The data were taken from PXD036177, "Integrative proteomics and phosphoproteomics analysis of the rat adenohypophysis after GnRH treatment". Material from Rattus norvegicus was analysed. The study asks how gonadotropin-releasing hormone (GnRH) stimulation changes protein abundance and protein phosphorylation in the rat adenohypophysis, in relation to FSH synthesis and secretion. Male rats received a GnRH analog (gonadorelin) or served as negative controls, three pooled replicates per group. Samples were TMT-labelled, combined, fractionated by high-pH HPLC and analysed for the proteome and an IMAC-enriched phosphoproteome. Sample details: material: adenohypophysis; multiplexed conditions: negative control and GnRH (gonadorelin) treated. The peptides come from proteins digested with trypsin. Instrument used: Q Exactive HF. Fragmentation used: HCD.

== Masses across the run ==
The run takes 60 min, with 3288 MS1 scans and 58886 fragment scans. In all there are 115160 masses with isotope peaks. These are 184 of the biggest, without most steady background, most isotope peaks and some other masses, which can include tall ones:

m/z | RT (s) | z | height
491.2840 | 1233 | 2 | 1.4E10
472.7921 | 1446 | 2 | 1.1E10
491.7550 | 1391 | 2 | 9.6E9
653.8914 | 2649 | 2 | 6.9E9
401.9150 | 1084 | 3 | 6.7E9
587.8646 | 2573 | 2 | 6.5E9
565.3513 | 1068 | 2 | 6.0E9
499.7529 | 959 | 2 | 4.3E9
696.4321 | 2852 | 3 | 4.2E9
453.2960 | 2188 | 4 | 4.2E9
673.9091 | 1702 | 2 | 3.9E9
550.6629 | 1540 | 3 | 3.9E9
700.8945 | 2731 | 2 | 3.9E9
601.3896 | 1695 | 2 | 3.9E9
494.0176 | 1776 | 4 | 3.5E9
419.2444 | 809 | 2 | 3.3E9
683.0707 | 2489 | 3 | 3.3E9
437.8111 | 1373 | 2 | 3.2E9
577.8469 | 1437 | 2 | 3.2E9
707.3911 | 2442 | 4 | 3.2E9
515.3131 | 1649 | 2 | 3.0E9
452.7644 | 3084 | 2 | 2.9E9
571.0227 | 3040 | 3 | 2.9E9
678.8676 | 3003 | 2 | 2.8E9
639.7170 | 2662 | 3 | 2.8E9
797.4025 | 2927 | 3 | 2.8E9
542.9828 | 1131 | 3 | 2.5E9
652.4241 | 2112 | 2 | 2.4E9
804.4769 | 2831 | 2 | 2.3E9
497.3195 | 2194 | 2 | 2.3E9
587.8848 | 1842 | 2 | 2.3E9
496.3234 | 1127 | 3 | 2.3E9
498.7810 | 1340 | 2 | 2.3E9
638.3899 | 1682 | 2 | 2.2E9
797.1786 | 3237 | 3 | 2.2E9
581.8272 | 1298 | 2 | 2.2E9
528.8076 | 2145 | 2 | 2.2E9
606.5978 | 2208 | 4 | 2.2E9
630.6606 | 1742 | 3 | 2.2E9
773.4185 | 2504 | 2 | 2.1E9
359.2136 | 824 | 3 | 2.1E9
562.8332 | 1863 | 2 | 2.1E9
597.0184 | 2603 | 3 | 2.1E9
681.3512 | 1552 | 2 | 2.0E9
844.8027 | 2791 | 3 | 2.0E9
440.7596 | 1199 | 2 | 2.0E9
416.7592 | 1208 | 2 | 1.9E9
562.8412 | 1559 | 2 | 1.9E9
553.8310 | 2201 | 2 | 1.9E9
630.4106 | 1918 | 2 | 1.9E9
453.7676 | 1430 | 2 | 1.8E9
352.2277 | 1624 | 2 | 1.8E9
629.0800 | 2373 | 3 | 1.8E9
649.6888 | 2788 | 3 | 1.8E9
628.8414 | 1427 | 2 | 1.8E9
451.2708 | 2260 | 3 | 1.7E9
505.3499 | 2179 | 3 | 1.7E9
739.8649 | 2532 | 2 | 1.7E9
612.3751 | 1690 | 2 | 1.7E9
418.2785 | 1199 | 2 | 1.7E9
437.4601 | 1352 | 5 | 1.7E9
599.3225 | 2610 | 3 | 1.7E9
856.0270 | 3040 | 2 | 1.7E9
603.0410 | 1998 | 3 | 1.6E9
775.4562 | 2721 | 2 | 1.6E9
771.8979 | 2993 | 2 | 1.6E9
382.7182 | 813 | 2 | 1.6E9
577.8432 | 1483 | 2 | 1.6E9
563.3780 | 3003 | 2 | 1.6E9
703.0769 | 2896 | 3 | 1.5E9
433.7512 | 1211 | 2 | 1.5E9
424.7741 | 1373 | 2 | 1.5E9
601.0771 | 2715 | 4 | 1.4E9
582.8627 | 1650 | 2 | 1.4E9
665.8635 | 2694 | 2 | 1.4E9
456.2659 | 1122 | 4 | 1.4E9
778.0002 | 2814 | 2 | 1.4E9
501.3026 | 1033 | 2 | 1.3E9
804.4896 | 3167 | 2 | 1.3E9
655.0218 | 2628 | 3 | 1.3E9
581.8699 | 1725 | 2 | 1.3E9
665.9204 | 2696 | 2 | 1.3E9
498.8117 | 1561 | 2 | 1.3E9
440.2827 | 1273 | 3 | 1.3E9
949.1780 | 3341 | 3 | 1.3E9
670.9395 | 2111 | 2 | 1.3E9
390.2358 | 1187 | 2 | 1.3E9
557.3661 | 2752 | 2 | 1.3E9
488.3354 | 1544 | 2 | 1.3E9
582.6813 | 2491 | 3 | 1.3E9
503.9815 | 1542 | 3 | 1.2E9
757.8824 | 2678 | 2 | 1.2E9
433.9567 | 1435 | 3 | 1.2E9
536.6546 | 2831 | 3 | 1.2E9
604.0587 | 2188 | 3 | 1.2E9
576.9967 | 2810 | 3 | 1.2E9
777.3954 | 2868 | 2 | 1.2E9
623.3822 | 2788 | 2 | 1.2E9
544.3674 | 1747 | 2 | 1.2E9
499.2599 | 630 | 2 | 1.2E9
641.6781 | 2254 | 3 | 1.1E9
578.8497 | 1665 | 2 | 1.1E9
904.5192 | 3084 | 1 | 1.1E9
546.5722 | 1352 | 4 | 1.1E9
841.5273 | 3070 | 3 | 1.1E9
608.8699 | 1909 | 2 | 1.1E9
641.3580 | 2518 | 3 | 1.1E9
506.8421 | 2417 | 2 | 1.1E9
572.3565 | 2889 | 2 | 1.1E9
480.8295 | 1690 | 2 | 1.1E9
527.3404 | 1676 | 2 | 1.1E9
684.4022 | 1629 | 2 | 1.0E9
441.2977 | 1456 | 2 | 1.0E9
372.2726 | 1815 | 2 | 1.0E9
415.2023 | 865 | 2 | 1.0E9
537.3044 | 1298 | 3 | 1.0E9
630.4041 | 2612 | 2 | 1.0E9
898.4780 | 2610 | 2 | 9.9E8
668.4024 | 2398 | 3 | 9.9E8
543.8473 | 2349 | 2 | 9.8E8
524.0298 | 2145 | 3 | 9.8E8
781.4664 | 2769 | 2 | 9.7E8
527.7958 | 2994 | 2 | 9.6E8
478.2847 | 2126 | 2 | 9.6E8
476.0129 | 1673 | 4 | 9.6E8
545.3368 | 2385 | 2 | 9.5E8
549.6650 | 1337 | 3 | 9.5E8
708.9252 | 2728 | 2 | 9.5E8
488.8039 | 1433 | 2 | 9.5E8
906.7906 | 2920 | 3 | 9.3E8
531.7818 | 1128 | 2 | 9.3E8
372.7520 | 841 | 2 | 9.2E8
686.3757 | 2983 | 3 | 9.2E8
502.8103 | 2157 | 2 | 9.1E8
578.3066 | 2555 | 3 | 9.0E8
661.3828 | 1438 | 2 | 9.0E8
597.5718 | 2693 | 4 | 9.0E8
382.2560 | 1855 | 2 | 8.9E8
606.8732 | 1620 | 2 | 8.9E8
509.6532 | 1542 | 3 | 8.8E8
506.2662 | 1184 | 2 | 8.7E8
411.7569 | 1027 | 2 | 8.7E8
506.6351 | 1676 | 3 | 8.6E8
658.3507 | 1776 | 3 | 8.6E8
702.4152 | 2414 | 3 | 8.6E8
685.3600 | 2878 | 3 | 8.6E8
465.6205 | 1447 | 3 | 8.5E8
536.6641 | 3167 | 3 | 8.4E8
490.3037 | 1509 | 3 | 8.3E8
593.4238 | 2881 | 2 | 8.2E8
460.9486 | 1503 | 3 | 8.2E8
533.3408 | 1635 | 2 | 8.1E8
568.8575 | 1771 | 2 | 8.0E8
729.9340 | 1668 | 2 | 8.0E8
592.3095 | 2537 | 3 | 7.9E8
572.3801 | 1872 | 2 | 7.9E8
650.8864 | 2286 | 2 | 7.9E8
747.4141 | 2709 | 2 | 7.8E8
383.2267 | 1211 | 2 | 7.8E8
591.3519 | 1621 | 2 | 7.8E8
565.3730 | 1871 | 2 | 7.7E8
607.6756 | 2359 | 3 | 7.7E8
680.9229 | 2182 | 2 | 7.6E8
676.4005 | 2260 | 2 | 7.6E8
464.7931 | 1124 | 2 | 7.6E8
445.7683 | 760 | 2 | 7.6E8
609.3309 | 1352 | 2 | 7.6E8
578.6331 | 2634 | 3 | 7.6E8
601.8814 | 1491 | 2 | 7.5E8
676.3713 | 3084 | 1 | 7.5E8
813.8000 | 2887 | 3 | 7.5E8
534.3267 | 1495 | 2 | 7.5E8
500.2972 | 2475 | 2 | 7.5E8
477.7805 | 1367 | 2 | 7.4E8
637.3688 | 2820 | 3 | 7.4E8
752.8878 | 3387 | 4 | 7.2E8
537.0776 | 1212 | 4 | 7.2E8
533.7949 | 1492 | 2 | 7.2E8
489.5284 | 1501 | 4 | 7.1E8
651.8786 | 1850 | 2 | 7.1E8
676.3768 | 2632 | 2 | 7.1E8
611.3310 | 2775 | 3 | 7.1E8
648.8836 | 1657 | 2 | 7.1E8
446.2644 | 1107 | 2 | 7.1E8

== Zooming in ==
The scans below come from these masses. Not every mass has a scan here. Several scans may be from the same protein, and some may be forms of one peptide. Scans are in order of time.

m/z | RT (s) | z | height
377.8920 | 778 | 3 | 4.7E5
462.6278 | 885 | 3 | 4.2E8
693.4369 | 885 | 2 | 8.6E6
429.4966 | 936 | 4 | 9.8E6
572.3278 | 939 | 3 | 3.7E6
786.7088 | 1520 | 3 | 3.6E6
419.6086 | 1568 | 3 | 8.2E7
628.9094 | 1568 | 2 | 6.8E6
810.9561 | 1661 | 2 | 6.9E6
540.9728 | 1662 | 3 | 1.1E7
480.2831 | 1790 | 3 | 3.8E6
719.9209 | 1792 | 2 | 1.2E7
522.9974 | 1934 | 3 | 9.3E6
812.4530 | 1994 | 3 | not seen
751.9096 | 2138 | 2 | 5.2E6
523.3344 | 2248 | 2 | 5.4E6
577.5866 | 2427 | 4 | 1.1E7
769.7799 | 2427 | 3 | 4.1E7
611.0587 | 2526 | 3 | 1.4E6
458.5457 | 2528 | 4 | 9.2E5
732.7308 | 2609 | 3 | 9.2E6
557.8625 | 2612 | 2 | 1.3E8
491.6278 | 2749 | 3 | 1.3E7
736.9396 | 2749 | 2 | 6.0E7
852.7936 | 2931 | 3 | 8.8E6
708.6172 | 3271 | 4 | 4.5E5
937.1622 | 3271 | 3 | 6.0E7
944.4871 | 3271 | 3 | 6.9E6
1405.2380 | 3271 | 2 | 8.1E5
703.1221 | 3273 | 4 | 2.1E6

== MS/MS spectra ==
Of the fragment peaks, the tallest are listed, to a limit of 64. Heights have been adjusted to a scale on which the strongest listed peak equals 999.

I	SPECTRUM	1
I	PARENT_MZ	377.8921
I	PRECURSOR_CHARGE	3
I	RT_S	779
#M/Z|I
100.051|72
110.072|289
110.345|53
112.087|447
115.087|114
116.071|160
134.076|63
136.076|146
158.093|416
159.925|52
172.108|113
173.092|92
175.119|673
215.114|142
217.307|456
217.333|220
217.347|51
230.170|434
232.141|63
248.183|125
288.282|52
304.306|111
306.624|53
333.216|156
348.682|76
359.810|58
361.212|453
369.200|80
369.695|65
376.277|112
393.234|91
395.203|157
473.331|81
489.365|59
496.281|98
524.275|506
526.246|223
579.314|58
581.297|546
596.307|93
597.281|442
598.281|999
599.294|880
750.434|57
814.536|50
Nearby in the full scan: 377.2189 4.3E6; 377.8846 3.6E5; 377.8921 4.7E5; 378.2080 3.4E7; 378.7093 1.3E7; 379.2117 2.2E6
Interpretation: no confident match

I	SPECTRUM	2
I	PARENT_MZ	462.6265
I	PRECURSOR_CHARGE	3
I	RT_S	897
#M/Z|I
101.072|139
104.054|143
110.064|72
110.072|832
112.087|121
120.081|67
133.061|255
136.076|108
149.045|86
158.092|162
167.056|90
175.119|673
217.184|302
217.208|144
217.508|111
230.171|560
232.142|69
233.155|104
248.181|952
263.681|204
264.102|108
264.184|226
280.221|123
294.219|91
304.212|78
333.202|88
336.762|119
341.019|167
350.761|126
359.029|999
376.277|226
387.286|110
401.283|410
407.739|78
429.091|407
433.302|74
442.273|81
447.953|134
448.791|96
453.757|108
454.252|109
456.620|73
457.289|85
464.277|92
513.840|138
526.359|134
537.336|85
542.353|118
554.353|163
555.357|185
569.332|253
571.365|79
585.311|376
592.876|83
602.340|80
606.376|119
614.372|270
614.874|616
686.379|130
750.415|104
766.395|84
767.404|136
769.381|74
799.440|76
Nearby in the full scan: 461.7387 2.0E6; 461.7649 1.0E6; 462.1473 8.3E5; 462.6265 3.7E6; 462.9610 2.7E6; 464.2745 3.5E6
Interpretation: (tmt)-K(tmt)LTPQGQR
ID confidence: 99%
Alternative assignments: n/a
Annotated peaks:
| m/z | ion |
|---|---|
| 101.07 | immonium Q |
| 112.09 | immonium R-NH3 |
| 158.09 | y1-NH3 |
| 175.12 | y1 |
| 230.17 | whole tag |
| 294.22 | b1++ |
| 350.76 | b2++ |
| 401.28 | b3++ |
| 456.62 | prec-H2O+++ |
| 513.84 | b5++ |
| 542.35 | b6++ |
| 585.31 | y5 |
| 606.38 | b7++ |
| 799.44 | y7 |

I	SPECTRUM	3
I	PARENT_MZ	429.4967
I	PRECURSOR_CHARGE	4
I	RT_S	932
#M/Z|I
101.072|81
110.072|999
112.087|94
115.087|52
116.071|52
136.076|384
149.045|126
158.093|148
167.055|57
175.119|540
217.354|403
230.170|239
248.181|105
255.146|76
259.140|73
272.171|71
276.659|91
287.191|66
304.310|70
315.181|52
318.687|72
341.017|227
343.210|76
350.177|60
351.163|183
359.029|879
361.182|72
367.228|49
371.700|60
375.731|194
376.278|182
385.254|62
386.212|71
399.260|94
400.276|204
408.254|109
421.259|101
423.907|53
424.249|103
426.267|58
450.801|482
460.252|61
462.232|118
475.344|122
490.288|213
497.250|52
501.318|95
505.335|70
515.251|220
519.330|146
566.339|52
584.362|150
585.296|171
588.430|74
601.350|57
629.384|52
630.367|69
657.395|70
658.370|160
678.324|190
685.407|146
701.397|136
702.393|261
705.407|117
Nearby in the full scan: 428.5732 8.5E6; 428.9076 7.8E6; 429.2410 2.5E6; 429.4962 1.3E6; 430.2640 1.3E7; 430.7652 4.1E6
Interpretation: (tmt)-K(tmt)VVDHYENPR
ID confidence: 99%
Alternative assignments: n/a
Annotated peaks:
| m/z | ion |
|---|---|
| 110.07 | immonium H |
| 112.09 | immonium R-NH3 |
| 136.08 | immonium Y |
| 158.09 | y1-NH3 |
| 175.12 | y1 |
| 230.17 | whole tag |
| 255.15 | y2-NH3 |
| 272.17 | y2 |
| 386.21 | y3 |
| 450.80 | b4++ |
| 497.25 | y4-H2O |
| 515.25 | y4 |
| 519.33 | b5++ |
| 678.32 | y5 |

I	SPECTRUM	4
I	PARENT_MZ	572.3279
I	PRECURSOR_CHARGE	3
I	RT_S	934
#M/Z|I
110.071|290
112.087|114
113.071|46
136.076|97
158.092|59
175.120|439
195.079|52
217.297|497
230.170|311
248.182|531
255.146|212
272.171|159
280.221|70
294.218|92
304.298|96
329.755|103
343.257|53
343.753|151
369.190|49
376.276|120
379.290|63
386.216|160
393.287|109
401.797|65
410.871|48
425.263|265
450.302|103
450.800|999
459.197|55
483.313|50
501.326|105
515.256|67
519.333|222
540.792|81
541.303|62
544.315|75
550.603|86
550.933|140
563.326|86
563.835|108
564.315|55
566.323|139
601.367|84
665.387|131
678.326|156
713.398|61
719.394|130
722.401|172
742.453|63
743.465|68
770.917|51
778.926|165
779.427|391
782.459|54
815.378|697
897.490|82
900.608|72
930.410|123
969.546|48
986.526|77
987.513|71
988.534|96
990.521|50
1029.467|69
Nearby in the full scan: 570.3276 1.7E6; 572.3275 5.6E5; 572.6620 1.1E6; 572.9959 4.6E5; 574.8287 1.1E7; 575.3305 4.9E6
Same neutral mass as scan 3, in a different charge state and at about the same time. Shared peaks include scan 3's b4++, b5++, y1, y2, y3, y4 and y5.
Interpretation: (tmt)-K(tmt)VVDHYENPR
ID confidence: 99%
Alternative assignments: n/a
Annotated peaks:
| m/z | ion |
|---|---|
| 110.07 | immonium H |
| 112.09 | immonium R-NH3 |
| 136.08 | immonium Y |
| 158.09 | y1-NH3 |
| 175.12 | y1 |
| 230.17 | whole tag |
| 255.15 | y2-NH3 |
| 272.17 | y2 |
| 294.22 | b1++ |
| 343.75 | b2++ |
| 369.19 | y3-NH3 |
| 386.22 | y3 |
| 393.29 | b3++ |
| 450.80 | b4++ |
| 515.26 | y4 |
| 519.33 | b5++ |
| 566.32 | prec-H2O+++ |
| 665.39 | b7++ |
| 678.33 | y5 |
| 713.40 | b8-H2O++ |
| 722.40 | b8++ |
| 770.92 | b9++ |
| 815.38 | y6 |
| 900.61 | b4 |
| 930.41 | y7 |
| 1029.47 | y8 |

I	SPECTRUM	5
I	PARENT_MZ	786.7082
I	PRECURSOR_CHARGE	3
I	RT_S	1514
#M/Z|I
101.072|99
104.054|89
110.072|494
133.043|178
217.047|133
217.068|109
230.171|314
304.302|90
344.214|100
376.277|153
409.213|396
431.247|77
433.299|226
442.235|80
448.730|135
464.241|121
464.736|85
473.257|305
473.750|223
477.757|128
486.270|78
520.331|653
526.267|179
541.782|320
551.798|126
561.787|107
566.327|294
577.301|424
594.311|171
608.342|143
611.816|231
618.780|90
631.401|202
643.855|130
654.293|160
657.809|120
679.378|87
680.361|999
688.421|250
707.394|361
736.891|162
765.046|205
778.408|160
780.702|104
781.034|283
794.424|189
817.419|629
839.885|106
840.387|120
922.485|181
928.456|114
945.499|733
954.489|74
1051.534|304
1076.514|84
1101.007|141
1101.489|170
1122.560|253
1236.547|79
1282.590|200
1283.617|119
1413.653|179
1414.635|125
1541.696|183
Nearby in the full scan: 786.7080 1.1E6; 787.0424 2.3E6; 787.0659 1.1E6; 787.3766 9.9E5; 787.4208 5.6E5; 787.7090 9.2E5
Interpretation: (tmt)-NSYLSQEAC(cam)MQHC(cam)SGK(tmt)
ID confidence: 99%
Alternative assignments: n/a
Annotated peaks:
| m/z | ion |
|---|---|
| 101.07 | immonium Q |
| 104.05 | immonium M |
| 110.07 | immonium H |
| 133.04 | immonium C(cam) |
| 230.17 | whole tag |
| 344.21 | b1 |
| 376.28 | y1 |
| 409.21 | y5++ |
| 431.25 | b2 |
| 433.30 | y2 |
| 464.24 | y6-H2O++ |
| 464.74 | y6-NH3++ |
| 520.33 | y3 |
| 594.31 | b3 |
| 618.78 | y8++ |
| 654.29 | y9++ |
| 680.36 | y4 |
| 707.39 | b4 |
| 780.70 | prec-H2O+++ |
| 781.03 | prec-NH3+++ |
| 794.42 | b5 |
| 817.42 | y5 |
| 839.89 | b12++ |
| 840.39 | b12++ iso1 |
| 922.49 | b6 |
| 928.46 | y6-NH3 |
| 1051.53 | b7 |
| 1076.51 | y7 |
| 1122.56 | b8 |
| 1236.55 | y8 |
| 1282.59 | b9 |
| 1413.65 | b10 |
| 1541.70 | b11 |

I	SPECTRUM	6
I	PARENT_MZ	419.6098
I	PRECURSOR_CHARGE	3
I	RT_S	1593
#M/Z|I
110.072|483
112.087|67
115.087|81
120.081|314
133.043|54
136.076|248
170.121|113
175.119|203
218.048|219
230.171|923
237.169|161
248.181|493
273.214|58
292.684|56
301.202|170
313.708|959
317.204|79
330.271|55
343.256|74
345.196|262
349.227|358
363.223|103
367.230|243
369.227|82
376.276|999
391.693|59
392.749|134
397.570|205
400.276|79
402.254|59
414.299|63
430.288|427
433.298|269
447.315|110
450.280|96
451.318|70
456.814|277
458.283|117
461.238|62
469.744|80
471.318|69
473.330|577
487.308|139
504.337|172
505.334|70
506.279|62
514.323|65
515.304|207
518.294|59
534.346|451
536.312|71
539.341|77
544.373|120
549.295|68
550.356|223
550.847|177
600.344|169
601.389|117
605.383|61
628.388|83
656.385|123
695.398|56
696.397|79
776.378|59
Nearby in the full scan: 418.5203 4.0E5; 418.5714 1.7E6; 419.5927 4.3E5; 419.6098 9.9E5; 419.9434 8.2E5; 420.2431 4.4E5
Interpretation: (tmt)-DLGLRPK(tmt)
ID confidence: 99%
Alternative assignments: n/a
Annotated peaks:
| m/z | ion |
|---|---|
| 112.09 | immonium R-NH3 |
| 230.17 | whole tag |
| 237.17 | y2++ |
| 317.20 | a1 |
| 345.20 | b1 |
| 376.28 | y1 |
| 392.75 | b5++ |
| 400.28 | y5++ |
| 430.29 | a2 |
| 456.81 | y6++ |
| 458.28 | b2 |
| 473.33 | y2 |
| 487.31 | a3 |
| 515.30 | b3 |
| 628.39 | b4 |

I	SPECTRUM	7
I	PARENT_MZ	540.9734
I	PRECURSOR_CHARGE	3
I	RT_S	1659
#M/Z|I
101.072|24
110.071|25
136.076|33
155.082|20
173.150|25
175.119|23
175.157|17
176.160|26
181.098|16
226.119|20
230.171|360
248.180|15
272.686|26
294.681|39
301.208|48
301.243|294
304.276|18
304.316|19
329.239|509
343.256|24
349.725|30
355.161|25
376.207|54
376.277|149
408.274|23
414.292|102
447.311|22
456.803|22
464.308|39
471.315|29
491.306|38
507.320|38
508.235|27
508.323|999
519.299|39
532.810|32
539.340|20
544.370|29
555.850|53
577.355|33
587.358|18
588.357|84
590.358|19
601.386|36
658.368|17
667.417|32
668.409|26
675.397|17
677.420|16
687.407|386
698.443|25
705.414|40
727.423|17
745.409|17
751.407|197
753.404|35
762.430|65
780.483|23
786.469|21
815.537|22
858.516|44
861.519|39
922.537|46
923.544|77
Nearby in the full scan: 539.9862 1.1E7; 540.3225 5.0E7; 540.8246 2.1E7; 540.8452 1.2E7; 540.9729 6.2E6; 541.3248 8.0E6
Interpretation: (tmt)-AIYQGPSSPDK(tmt)
ID confidence: 99%
Alternative assignments: n/a
Annotated peaks:
| m/z | ion |
|---|---|
| 101.07 | immonium Q |
| 136.08 | immonium Y |
| 230.17 | whole tag |
| 294.68 | y3++ |
| 301.21 | b1 |
| 376.28 | y1 |
| 414.29 | b2 |
| 491.31 | y2 |
| 577.36 | b3 |
| 588.36 | y3 |
| 658.37 | y4-NH3 |
| 677.42 | a4 |
| 687.41 | b4-H2O |
| 705.41 | b4 |
| 745.41 | b5-NH3 |
| 762.43 | b5 |

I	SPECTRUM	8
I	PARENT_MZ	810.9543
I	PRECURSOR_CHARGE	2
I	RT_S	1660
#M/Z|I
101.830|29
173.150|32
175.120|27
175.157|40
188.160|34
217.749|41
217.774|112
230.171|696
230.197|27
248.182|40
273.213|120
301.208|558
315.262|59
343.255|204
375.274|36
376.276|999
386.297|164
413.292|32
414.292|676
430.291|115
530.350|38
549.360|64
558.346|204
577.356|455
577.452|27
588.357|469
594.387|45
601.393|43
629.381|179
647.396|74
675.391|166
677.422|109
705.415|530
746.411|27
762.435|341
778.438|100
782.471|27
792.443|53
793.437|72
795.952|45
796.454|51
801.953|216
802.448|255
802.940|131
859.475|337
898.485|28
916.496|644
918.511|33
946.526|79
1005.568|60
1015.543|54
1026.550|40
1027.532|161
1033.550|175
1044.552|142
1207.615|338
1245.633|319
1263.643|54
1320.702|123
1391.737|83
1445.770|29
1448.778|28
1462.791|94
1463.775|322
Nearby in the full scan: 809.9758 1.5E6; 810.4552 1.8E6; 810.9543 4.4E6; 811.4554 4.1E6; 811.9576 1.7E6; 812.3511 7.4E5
The same neutral mass as scan 7, at another charge and at about the same time. Shared peaks include that scan's b1, b2, b3, b4, b5, y1 and y3.
Interpretation: (tmt)-AIYQGPSSPDK(tmt)
ID confidence: 99%
Alternative assignments: n/a
Annotated peaks:
| m/z | ion |
|---|---|
| 230.17 | whole tag |
| 273.21 | a1 |
| 301.21 | b1 |
| 376.28 | y1 |
| 386.30 | a2 |
| 414.29 | b2 |
| 549.36 | a3 |
| 577.36 | b3 |
| 588.36 | y3 |
| 675.39 | y4 |
| 677.42 | a4 |
| 705.42 | b4 |
| 762.44 | b5 |
| 801.95 | prec-H2O++ |
| 802.45 | prec-NH3++ |
| 898.49 | y7-H2O |
| 916.50 | y7 |
| 946.53 | b7 |
| 1015.54 | b8-H2O |
| 1026.55 | y8-H2O |
| 1027.53 | y8-NH3 |
| 1033.55 | b8 |
| 1044.55 | y8 |
| 1207.62 | y9 |
| 1245.63 | b10 |
| 1320.70 | y10 |

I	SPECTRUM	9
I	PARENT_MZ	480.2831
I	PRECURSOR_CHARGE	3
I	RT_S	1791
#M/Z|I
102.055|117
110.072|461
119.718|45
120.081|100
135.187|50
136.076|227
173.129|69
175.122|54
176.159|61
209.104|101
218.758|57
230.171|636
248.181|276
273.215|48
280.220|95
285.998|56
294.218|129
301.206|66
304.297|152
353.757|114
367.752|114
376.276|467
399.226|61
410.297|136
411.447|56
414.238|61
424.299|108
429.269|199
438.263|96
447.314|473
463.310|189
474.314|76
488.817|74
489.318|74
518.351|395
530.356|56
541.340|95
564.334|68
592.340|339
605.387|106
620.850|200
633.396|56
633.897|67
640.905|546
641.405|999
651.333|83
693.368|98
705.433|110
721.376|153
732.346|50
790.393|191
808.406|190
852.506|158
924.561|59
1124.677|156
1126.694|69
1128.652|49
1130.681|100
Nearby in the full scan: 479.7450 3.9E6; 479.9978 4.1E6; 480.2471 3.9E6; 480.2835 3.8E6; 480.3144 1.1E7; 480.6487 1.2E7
Interpretation: (tmt)-AQYESLAAK(tmt)
ID confidence: 99%
Alternative assignments: n/a
Annotated peaks:
| m/z | ion |
|---|---|
| 102.06 | immonium E |
| 136.08 | immonium Y |
| 230.17 | whole tag |
| 273.22 | a1 |
| 301.21 | b1 |
| 376.28 | y1 |
| 429.27 | b2 |
| 447.31 | y2 |
| 518.35 | y3 |
| 564.33 | a3 |
| 592.34 | b3 |
| 721.38 | b4 |
| 790.39 | b5-H2O |
| 808.41 | b5 |

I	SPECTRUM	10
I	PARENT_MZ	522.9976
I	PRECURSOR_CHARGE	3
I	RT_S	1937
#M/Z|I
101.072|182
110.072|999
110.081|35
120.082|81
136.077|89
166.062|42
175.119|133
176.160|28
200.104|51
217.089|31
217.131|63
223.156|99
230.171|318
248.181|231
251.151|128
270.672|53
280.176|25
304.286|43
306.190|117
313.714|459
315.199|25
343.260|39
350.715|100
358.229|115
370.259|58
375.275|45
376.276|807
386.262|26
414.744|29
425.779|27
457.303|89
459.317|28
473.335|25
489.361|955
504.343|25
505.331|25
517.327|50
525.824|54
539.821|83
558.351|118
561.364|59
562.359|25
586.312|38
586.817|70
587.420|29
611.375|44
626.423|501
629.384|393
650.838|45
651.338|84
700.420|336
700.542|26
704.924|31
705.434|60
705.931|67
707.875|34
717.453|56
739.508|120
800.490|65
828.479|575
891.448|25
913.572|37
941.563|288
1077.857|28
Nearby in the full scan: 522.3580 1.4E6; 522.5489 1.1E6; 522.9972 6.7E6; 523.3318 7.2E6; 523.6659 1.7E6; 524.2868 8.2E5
Interpretation: (tmt)-QVTAAQLHLK(tmt)
ID confidence: 99%
Alternative assignments: n/a
Annotated peaks:
| m/z | ion |
|---|---|
| 101.07 | immonium Q |
| 110.07 | immonium H |
| 200.10 | int. AQ |
| 223.16 | int. LH-CO |
| 230.17 | whole tag |
| 251.15 | int. LH |
| 313.71 | y3++ |
| 358.23 | b1 |
| 370.26 | y4++ |
| 376.28 | y1 |
| 425.78 | y5-NH3++ |
| 457.30 | b2 |
| 489.36 | y2 |
| 517.33 | prec-NH3+++ |
| 539.82 | b8++ |
| 558.35 | b3 |
| 611.38 | b4-H2O |
| 626.42 | y3 |
| 629.38 | b4 |
| 700.42 | b5 |
| 739.51 | y4 |
| 800.49 | a6 |
| 828.48 | b6 |
| 913.57 | a7 |
| 941.56 | b7 |

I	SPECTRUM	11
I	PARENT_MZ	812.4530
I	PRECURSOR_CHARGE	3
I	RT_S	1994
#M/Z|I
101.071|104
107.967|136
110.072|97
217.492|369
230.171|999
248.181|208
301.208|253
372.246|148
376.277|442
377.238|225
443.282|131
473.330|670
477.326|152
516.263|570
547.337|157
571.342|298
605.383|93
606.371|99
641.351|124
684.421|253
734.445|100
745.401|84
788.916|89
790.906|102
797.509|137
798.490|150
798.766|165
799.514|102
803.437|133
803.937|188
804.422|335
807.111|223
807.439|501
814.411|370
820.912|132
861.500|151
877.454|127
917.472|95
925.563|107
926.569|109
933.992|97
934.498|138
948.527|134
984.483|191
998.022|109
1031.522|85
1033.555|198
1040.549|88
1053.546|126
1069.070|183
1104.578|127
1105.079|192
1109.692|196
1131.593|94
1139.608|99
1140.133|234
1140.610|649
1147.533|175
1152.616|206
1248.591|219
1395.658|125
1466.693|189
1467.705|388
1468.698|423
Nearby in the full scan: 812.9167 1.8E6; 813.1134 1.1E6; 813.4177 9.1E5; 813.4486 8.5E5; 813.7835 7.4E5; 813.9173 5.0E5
Interpretation: none found
Part of the spectrum fits: (tmt)-FTYGGC(cam)YGNK(tmt), 2+, precursor 812.92. Ions: y1 376.28, y3 547.34, b3 641.35, y7 984.48, y8 1147.53, y9 1248.59

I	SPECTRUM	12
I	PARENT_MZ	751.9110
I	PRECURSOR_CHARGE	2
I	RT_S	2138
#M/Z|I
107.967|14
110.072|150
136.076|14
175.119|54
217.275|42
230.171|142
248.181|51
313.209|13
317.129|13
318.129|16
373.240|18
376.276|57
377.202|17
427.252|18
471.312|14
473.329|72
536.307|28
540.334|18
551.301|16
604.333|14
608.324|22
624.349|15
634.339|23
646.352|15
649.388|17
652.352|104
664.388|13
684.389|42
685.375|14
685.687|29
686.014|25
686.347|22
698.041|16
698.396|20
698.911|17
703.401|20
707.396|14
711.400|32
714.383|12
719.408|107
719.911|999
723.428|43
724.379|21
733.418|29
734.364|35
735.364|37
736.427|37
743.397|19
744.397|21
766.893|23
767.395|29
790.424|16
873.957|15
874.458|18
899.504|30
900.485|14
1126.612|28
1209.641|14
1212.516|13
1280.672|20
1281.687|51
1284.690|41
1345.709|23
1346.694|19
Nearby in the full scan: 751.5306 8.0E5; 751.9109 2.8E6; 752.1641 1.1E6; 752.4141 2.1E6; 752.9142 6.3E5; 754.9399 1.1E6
Interpretation: (tmt)-M(ox)NLYSLC(cam)K(tmt)
ID confidence: 90%
Alternative assignments: n/a
Annotated peaks:
| m/z | ion |
|---|---|
| 136.08 | immonium Y |
| 230.17 | whole tag |
| 376.28 | y1 |
| 377.20 | b1 |
| 427.25 | b2-CH4SO |
| 536.31 | y2 |
| 540.33 | b3-CH4SO |
| 604.33 | b3 |
| 649.39 | y3 |
| 703.40 | b4-CH4SO |
| 719.91 | prec-CH4SO++ |
| 736.43 | y4 |
| 743.40 | prec-NH3++ |
| 767.40 | b4 |
| 790.42 | b5-CH4SO |
| 1126.61 | y7 |

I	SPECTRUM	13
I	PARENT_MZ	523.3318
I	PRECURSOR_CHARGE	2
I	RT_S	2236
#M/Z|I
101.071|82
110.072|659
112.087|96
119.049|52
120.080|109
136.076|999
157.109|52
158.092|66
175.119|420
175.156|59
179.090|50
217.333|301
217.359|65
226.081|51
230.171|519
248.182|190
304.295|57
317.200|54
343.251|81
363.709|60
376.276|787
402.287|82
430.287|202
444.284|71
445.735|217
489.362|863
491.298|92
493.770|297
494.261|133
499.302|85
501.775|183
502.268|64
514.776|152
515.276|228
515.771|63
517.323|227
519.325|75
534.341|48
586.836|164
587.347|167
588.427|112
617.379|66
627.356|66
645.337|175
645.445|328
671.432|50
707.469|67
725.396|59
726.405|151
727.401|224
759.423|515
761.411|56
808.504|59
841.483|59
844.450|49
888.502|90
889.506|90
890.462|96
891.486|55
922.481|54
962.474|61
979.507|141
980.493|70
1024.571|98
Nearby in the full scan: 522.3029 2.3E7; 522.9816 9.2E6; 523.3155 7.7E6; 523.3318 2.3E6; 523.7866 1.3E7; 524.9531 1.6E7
Interpretation: unidentified
Part of the spectrum fits: (tmt)-SLSQNYGVLK(tmt), 3+, precursor 522.98. Ions: y1 376.28, b2 430.29, y2 489.36, y3 588.43, y4 645.45, b5 759.42, b6 922.48, b7 979.51

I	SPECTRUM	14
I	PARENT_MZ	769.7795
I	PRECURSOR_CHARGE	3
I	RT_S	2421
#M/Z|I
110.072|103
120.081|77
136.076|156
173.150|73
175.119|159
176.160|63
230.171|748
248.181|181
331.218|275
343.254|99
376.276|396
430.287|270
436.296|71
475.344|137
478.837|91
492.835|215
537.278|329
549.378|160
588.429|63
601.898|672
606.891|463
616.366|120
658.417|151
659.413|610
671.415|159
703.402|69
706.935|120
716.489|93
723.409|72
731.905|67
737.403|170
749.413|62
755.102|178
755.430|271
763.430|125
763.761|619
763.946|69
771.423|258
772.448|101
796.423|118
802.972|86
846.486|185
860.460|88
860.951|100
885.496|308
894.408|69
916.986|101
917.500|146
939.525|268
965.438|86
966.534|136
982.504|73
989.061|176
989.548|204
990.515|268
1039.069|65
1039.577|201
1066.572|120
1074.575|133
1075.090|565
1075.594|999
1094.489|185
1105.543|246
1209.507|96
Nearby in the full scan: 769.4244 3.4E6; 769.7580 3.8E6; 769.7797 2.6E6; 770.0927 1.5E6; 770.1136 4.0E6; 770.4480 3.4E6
Interpretation: (tmt)-TVWSTADDK(tmt)EQLVK(tmt)
ID confidence: 99%
Alternative assignments: n/a
Annotated peaks:
| m/z | ion |
|---|---|
| 230.17 | whole tag |
| 331.22 | b1 |
| 376.28 | y1 |
| 430.29 | b2 |
| 475.34 | y2 |
| 588.43 | y3 |
| 601.90 | y6++ |
| 616.37 | b3 |
| 659.41 | y7++ |
| 703.40 | b4 |
| 716.49 | y4 |
| 731.91 | b9++ |
| 796.42 | b10++ |
| 802.97 | y10++ |
| 846.49 | y11++ |
| 860.46 | b11++ |
| 916.99 | b12++ |
| 939.53 | y12++ |
| 966.53 | b13++ |
| 989.06 | y13++ |
| 990.52 | b7 |
| 1105.54 | b8 |

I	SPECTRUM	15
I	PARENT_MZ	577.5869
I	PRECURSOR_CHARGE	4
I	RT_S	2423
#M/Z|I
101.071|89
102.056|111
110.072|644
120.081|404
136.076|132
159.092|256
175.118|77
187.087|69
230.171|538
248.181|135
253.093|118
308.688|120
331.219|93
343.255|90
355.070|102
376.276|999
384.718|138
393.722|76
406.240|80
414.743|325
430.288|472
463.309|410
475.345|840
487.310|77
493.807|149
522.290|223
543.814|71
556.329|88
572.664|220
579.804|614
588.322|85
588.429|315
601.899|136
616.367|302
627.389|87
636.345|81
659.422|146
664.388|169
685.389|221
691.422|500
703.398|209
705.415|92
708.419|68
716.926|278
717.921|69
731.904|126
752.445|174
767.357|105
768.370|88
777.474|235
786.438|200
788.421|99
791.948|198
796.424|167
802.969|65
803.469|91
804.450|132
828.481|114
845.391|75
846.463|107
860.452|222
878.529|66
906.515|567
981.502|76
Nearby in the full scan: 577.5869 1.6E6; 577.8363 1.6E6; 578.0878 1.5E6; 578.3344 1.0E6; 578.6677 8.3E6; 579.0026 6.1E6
The same neutral mass as scan 14, in a different charge state and at about the same time. Recurring here: that scan's b9++, b10++, b11++, y1, y2, y3, y6++ and y10++.
Interpretation: (tmt)-TVWSTADDK(tmt)EQLVK(tmt)
ID confidence: 99%
Alternative assignments: n/a
Annotated peaks:
| m/z | ion |
|---|---|
| 101.07 | immonium Q |
| 102.06 | immonium E |
| 159.09 | immonium W |
| 230.17 | whole tag |
| 331.22 | b1 |
| 376.28 | y1 |
| 430.29 | b2 |
| 475.35 | y2 |
| 487.31 | int. K(tmt)E |
| 588.32 | int. DDK(tmt) |
| 588.43 | y3 |
| 601.90 | y6++ |
| 616.37 | b3 |
| 685.39 | b4-H2O |
| 703.40 | b4 |
| 708.42 | y8-NH3++ |
| 716.93 | y8++ |
| 731.90 | b9++ |
| 752.45 | y9++ |
| 786.44 | b5-H2O |
| 796.42 | b10++ |
| 802.97 | y10++ |
| 803.47 | y10++ iso1 |
| 804.45 | b5 |
| 860.45 | b11++ |

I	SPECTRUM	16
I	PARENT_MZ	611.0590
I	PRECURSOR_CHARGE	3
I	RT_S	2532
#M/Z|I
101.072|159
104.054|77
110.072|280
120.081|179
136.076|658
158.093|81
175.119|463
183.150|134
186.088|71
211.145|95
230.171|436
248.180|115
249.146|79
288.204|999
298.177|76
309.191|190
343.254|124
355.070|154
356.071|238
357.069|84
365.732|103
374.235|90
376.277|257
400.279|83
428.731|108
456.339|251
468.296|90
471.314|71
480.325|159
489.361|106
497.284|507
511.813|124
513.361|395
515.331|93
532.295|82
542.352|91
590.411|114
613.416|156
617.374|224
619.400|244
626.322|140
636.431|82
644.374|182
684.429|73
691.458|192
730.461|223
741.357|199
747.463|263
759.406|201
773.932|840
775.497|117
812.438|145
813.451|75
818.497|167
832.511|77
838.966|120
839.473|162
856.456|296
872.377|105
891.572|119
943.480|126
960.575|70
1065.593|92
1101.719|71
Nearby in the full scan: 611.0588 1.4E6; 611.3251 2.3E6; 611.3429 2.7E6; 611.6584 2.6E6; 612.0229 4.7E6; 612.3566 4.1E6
Interpretation: (tmt)-LHHLPLSLTTLK(tmt)
ID confidence: 99%
Alternative assignments: n/a
Annotated peaks:
| m/z | ion |
|---|---|
| 110.07 | immonium H |
| 230.17 | whole tag |
| 309.19 | b3++ |
| 343.25 | b1 |
| 365.73 | b4++ |
| 376.28 | y1 |
| 489.36 | y2 |
| 542.35 | y8-H2O++ |
| 590.41 | y3 |
| 617.37 | b3 |
| 691.46 | y4 |
| 730.46 | b4 |
| 891.57 | y6 |
| 1101.72 | y8 |

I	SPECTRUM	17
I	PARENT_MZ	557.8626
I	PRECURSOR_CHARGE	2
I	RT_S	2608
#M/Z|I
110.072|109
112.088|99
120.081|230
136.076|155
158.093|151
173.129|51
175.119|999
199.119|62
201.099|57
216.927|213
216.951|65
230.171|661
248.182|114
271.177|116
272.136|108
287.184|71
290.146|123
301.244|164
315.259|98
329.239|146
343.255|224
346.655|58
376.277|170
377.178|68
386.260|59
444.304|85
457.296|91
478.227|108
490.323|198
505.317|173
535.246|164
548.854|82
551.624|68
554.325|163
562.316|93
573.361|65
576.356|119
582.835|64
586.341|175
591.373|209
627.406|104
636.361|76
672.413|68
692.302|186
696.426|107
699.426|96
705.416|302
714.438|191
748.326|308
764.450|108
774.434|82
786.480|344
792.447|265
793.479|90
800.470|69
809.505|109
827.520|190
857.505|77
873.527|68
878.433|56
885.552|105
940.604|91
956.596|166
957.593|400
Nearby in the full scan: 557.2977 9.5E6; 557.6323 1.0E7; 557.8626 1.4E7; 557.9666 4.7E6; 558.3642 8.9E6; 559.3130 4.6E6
Interpretation: (tmt)-VGAVASLIR
ID confidence: 99%
Alternative assignments: n/a
Annotated peaks:
| m/z | ion |
|---|---|
| 112.09 | immonium R-NH3 |
| 158.09 | y1-NH3 |
| 175.12 | y1 |
| 230.17 | whole tag |
| 271.18 | y2-NH3 |
| 301.24 | a1 |
| 329.24 | b1 |
| 386.26 | b2 |
| 457.30 | b3 |
| 548.85 | prec-H2O++ |
| 627.41 | b5 |
| 696.43 | b6-H2O |
| 714.44 | b6 |
| 786.48 | y8 |
| 809.51 | b7-H2O |
| 827.52 | b7 |
| 940.60 | b8 |

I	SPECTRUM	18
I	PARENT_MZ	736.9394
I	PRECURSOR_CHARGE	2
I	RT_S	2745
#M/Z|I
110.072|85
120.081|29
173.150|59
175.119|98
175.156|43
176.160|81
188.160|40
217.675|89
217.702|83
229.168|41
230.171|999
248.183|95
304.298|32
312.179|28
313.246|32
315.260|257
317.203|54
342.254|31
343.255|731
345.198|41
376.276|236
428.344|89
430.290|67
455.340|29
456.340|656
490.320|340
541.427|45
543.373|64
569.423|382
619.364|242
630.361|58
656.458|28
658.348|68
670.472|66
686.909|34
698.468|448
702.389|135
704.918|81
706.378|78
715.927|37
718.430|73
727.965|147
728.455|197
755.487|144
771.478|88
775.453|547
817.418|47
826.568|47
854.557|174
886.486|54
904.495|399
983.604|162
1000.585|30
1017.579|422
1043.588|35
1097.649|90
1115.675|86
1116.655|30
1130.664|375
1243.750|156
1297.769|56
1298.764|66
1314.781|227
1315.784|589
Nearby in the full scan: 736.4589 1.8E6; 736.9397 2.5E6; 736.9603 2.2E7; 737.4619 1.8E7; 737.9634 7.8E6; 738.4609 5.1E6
Interpretation: (tmt)-SLLLDAASGQLR
ID confidence: 90%
Alternative assignments: n/a
Annotated peaks:
| m/z | ion |
|---|---|
| 175.12 | y1 |
| 230.17 | whole tag |
| 317.20 | b1 |
| 430.29 | b2 |
| 543.37 | b3 |
| 656.46 | b4 |
| 702.39 | y7 |
| 771.48 | b5 |
| 817.42 | y8 |
| 1000.59 | b8 |
| 1043.59 | y10 |
| 1298.76 | b11 |
Likely interfering peptide: (tmt)-LLLEGVENK(tmt), 2+, precursor 736.96. Ions: y1 376.28, b2 456.34, y2 490.32, b3 569.42, y3 619.36, b4 698.47, y4 718.43, b5 755.49, y5 775.45, b6 854.56, y6 904.50, b7 983.60, y7 1017.58, b8 1097.65, y8 1130.66

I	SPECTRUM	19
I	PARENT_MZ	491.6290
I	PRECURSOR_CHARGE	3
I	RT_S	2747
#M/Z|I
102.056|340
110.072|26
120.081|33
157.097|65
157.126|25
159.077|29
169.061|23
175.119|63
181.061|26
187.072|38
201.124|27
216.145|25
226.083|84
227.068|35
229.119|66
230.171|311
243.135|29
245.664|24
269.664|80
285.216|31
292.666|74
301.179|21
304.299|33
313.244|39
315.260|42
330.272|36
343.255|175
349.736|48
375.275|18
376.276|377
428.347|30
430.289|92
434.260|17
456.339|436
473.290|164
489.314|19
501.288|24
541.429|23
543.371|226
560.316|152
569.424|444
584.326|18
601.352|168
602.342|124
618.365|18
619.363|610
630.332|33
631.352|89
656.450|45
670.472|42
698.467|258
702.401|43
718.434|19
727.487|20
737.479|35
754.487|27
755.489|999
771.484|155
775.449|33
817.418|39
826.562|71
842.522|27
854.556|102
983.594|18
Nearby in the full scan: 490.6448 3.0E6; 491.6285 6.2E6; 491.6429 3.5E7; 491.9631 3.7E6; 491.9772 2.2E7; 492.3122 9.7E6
Same neutral mass as scan 18, at another charge and at about the same time. The peaks in common include that scan's b2, b3, b4, b5, y1 and y8.
Interpretation: (tmt)-SLLLDAASGQLR
ID confidence: 95%
Alternative assignments: n/a
Annotated peaks:
| m/z | ion |
|---|---|
| 175.12 | y1 |
| 230.17 | whole tag |
| 430.29 | b2 |
| 473.29 | y4 |
| 543.37 | b3 |
| 560.32 | y5 |
| 631.35 | y6 |
| 656.45 | b4 |
| 771.48 | b5 |
| 817.42 | y8 |
| 842.52 | b6 |
Likely interfering peptide: (tmt)-LLLEGVENK(tmt), 3+, precursor 491.64. Ions: y1 376.28, b2 456.34, b3 569.42, y3 619.36, b4 698.47, y4 718.43, b5 755.49, y5 775.45, b6 854.56, b7 983.59

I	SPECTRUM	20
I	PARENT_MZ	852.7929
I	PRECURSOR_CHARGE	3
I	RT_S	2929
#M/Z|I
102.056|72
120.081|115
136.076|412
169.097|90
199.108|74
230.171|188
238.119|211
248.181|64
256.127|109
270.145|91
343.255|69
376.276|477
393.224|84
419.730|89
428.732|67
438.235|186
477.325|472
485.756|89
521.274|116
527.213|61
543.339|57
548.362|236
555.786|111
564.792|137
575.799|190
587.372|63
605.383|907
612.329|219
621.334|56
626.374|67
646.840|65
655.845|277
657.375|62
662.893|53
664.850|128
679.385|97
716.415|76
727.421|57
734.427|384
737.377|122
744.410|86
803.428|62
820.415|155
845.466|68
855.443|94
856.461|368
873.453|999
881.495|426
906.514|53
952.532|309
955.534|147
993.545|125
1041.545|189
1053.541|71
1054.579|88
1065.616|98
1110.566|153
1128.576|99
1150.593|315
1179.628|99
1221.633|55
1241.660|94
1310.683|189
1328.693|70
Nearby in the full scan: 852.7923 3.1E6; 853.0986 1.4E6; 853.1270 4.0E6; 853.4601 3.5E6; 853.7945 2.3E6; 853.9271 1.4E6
Interpretation: (tmt)-VDVGGSEPASLSYLAFEGATK(tmt)
ID confidence: 99%
Alternative assignments: n/a
Annotated peaks:
| m/z | ion |
|---|---|
| 102.06 | immonium E |
| 120.08 | immonium F |
| 136.08 | immonium Y |
| 169.10 | int. PA |
| 230.17 | whole tag |
| 238.12 | int. PAS-H2O |
| 256.13 | int. PAS |
| 376.28 | y1 |
| 477.33 | y2 |
| 543.34 | b3 |
| 548.36 | y3 |
| 587.37 | y4-H2O |
| 605.38 | y4 |
| 657.38 | b5 |
| 716.42 | y5-H2O |
| 734.43 | y5 |
| 744.41 | b6 |
| 855.44 | b7-H2O |
| 873.45 | b7 |
| 881.50 | y6 |
| 952.53 | y7 |
| 1041.55 | b9 |
| 1065.62 | y8 |
| 1110.57 | b10-H2O |
| 1128.58 | b10 |
| 1241.66 | b11 |
| 1310.68 | b12-H2O |
| 1328.69 | b12 |

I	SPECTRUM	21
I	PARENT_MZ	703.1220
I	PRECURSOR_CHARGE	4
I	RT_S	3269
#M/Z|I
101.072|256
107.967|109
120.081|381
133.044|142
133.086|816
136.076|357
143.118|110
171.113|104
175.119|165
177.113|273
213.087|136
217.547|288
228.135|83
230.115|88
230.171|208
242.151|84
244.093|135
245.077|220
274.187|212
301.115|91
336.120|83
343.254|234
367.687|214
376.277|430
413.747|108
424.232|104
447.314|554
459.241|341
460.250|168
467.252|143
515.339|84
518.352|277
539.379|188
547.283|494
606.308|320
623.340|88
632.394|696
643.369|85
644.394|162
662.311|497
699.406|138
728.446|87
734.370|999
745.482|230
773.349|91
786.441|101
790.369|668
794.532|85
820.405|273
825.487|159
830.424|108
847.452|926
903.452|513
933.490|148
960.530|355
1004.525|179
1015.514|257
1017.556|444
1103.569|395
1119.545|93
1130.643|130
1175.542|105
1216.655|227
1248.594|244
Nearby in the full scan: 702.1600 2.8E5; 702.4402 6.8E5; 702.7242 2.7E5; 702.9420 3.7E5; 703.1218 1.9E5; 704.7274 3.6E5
Interpretation: (tmt)-NDFQLIGIQDGYLSLLQDSGEVR
ID confidence: 99%
Alternative assignments: n/a
Annotated peaks:
| m/z | ion |
|---|---|
| 101.07 | immonium Q |
| 120.08 | immonium F |
| 136.08 | immonium Y |
| 143.12 | int. IG-CO |
| 171.11 | int. IG |
| 175.12 | y1 |
| 230.17 | whole tag |
| 242.15 | int. QL |
| 244.09 | int. QD |
| 274.19 | y2 |
| 301.12 | int. QDG |
| 336.12 | int. DGY |
| 459.24 | b2 |
| 460.25 | y4 |
| 547.28 | y5 |
| 606.31 | b3 |
| 662.31 | y6 |
| 734.37 | b4 |
| 773.35 | y7-NH3 |
| 790.37 | y7 |
| 830.42 | b5-NH3 |
| 847.45 | b5 |
| 903.45 | y8 |
| 960.53 | b6 |
| 1017.56 | b7 |
| 1103.57 | y10 |
| 1130.64 | b8 |
| 1216.66 | y11 |

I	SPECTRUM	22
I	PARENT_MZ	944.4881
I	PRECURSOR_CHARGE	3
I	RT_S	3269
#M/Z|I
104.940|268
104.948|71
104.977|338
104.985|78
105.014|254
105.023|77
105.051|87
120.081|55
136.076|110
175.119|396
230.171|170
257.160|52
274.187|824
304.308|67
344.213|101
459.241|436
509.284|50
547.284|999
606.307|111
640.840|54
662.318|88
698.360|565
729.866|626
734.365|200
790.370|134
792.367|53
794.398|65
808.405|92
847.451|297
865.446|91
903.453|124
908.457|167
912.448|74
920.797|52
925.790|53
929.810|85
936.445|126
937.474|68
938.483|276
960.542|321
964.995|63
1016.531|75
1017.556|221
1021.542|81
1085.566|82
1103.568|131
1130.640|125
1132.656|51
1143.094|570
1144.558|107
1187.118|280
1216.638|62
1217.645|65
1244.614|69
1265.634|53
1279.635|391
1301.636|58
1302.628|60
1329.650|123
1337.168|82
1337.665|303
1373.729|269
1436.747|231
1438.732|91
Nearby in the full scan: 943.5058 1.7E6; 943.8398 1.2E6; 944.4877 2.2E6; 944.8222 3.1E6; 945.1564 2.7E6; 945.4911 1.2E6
Against scan 21, this peptide measures about 21.98 Da heavier. The peaks in common include scan 21's y1, y2, y5, y6, y7, y8, y10 and y11.
Interpretation: (tmt)-NDFQLIGIQDGYLSLLQDSGEVR with a sodium ion in place of a proton (+21.982 Da) (unlocalised)
ID confidence: 90%
Alternative assignments: n/a
Annotated peaks:
| m/z | ion |
|---|---|
| 120.08 | immonium F |
| 136.08 | immonium Y |
| 175.12 | y1 |
| 230.17 | whole tag |
| 257.16 | y2-NH3 |
| 274.19 | y2 |
| 344.21 | b1 |
| 459.24 | b2 |
| 547.28 | y5 |
| 606.31 | b3 |
| 662.32 | y6 |
| 734.37 | b4 |
| 790.37 | y7 |
| 847.45 | b5 |
| 903.45 | y8 |
| 936.45 | y17++ |
| 938.48 | prec-H2O+++ |
| 960.54 | b6 |
| 1016.53 | y9 |
| 1017.56 | b7 |
| 1085.57 | y10-H2O |
| 1103.57 | y10 |
| 1130.64 | b8 |
| 1187.12 | y21++ |
| 1216.64 | y11 |
| 1217.65 | y11 iso1 |
| 1244.61 | y22++ |
| 1436.75 | y13 |

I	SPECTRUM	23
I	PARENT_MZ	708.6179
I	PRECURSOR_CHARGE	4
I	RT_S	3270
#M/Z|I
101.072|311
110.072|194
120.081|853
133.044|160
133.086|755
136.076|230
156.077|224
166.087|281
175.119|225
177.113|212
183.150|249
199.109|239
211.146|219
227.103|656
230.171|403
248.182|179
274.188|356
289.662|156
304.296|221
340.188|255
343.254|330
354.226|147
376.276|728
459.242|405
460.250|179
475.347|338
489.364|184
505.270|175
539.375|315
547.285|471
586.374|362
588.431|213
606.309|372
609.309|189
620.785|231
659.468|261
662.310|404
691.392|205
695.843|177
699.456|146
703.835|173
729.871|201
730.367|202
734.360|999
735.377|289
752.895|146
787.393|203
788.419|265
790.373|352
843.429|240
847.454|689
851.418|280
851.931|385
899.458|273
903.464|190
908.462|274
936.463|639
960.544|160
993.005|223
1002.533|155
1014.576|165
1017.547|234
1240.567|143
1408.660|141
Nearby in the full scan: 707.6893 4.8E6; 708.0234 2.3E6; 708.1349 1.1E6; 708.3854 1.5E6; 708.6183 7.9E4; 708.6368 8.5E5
The same neutral mass as scan 22, in a different charge state and at about the same time. The peaks in common include that scan's b6, y1, y2, y5, y6, y7, y8 and y17++.
Interpretation: (tmt)-NDFQLIGIQDGYLSLLQDSGEVR, carrying a sodium ion in place of a proton (+21.982 Da) at an undetermined site
ID confidence: 90%
Alternative assignments: n/a
Annotated peaks:
| m/z | ion |
|---|---|
| 101.07 | immonium Q |
| 120.08 | immonium F |
| 136.08 | immonium Y |
| 175.12 | y1 |
| 230.17 | whole tag |
| 274.19 | y2 |
| 459.24 | b2 |
| 460.25 | y4 |
| 547.29 | y5 |
| 606.31 | b3 |
| 662.31 | y6 |
| 734.36 | b4 |
| 790.37 | y7 |
| 847.45 | b5 |
| 851.42 | y15++ |
| 903.46 | y8 |
| 936.46 | y17++ |
| 960.54 | b6 |
| 993.01 | y18++ |

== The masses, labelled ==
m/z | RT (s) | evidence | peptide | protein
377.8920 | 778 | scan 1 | unknown | -
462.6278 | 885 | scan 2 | (tmt)-K(tmt)LTPQGQR | Rps19
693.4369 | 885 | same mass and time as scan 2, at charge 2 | (tmt)-K(tmt)LTPQGQR | Rps19
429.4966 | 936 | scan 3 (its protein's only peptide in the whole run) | (tmt)-K(tmt)VVDHYENPR | Iscu (rests on one peptide)
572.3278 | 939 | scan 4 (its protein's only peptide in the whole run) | (tmt)-K(tmt)VVDHYENPR | Iscu (rests on one peptide)
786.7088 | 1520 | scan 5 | (tmt)-NSYLSQEAC(cam)MQHC(cam)SGK(tmt) | Spint2
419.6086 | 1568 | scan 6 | (tmt)-DLGLRPK(tmt) | Cpq
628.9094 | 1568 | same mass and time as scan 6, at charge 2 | (tmt)-DLGLRPK(tmt) | Cpq
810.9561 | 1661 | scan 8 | (tmt)-AIYQGPSSPDK(tmt) | Comt
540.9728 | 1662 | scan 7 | (tmt)-AIYQGPSSPDK(tmt) | Comt
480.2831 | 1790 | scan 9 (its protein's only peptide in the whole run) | (tmt)-AQYESLAAK(tmt) | Ina (rests on one peptide)
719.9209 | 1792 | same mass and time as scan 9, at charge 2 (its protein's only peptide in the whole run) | (tmt)-AQYESLAAK(tmt) | Ina (rests on one peptide)
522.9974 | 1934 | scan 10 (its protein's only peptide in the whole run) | (tmt)-QVTAAQLHLK(tmt) | Mrpl13 (rests on one peptide)
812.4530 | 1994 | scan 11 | unknown | -
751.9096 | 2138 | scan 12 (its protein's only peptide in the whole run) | (tmt)-M(ox)NLYSLC(cam)K(tmt) | Nek7 (rests on one peptide)
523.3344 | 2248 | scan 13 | unknown | -
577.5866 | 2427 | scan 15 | (tmt)-TVWSTADDK(tmt)EQLVK(tmt) | Spint2
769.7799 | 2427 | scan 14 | (tmt)-TVWSTADDK(tmt)EQLVK(tmt) | Spint2
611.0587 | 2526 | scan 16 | (tmt)-LHHLPLSLTTLK(tmt) | Lrrc1
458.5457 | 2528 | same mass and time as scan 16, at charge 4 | (tmt)-LHHLPLSLTTLK(tmt) | Lrrc1
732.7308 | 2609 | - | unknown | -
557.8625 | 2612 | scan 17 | (tmt)-VGAVASLIR | Cpq
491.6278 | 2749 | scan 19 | (tmt)-SLLLDAASGQLR | Plbd2
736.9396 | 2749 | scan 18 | (tmt)-SLLLDAASGQLR | Plbd2
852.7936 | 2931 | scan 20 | (tmt)-VDVGGSEPASLSYLAFEGATK(tmt) | Exosc3
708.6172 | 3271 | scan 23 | (tmt)-NDFQLIGIQDGYLSLLQDSGEVR with a sodium ion in place of a proton (+21.982 Da); the site is not settled | Eif5a
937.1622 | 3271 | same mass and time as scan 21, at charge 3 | (tmt)-NDFQLIGIQDGYLSLLQDSGEVR | Eif5a
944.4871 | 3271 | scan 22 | (tmt)-NDFQLIGIQDGYLSLLQDSGEVR and a sodium ion in place of a proton (+21.982 Da), position not fixed by the fragments | Eif5a
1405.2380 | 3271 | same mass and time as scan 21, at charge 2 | (tmt)-NDFQLIGIQDGYLSLLQDSGEVR | Eif5a
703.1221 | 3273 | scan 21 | (tmt)-NDFQLIGIQDGYLSLLQDSGEVR | Eif5a

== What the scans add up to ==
- Scans 5, 14 and 15: 2 peptides of Kunitz-type protease inhibitor 2 (Spint2, G3V8S0). These scans cover residues 177-192 and 240-253 of its 258 residues.
- Scans 6 and 17: 2 peptides of Carboxypeptidase Q (Cpq, Q6IRK9). These scans cover residues 197-205 and 319-325 of its 472 residues.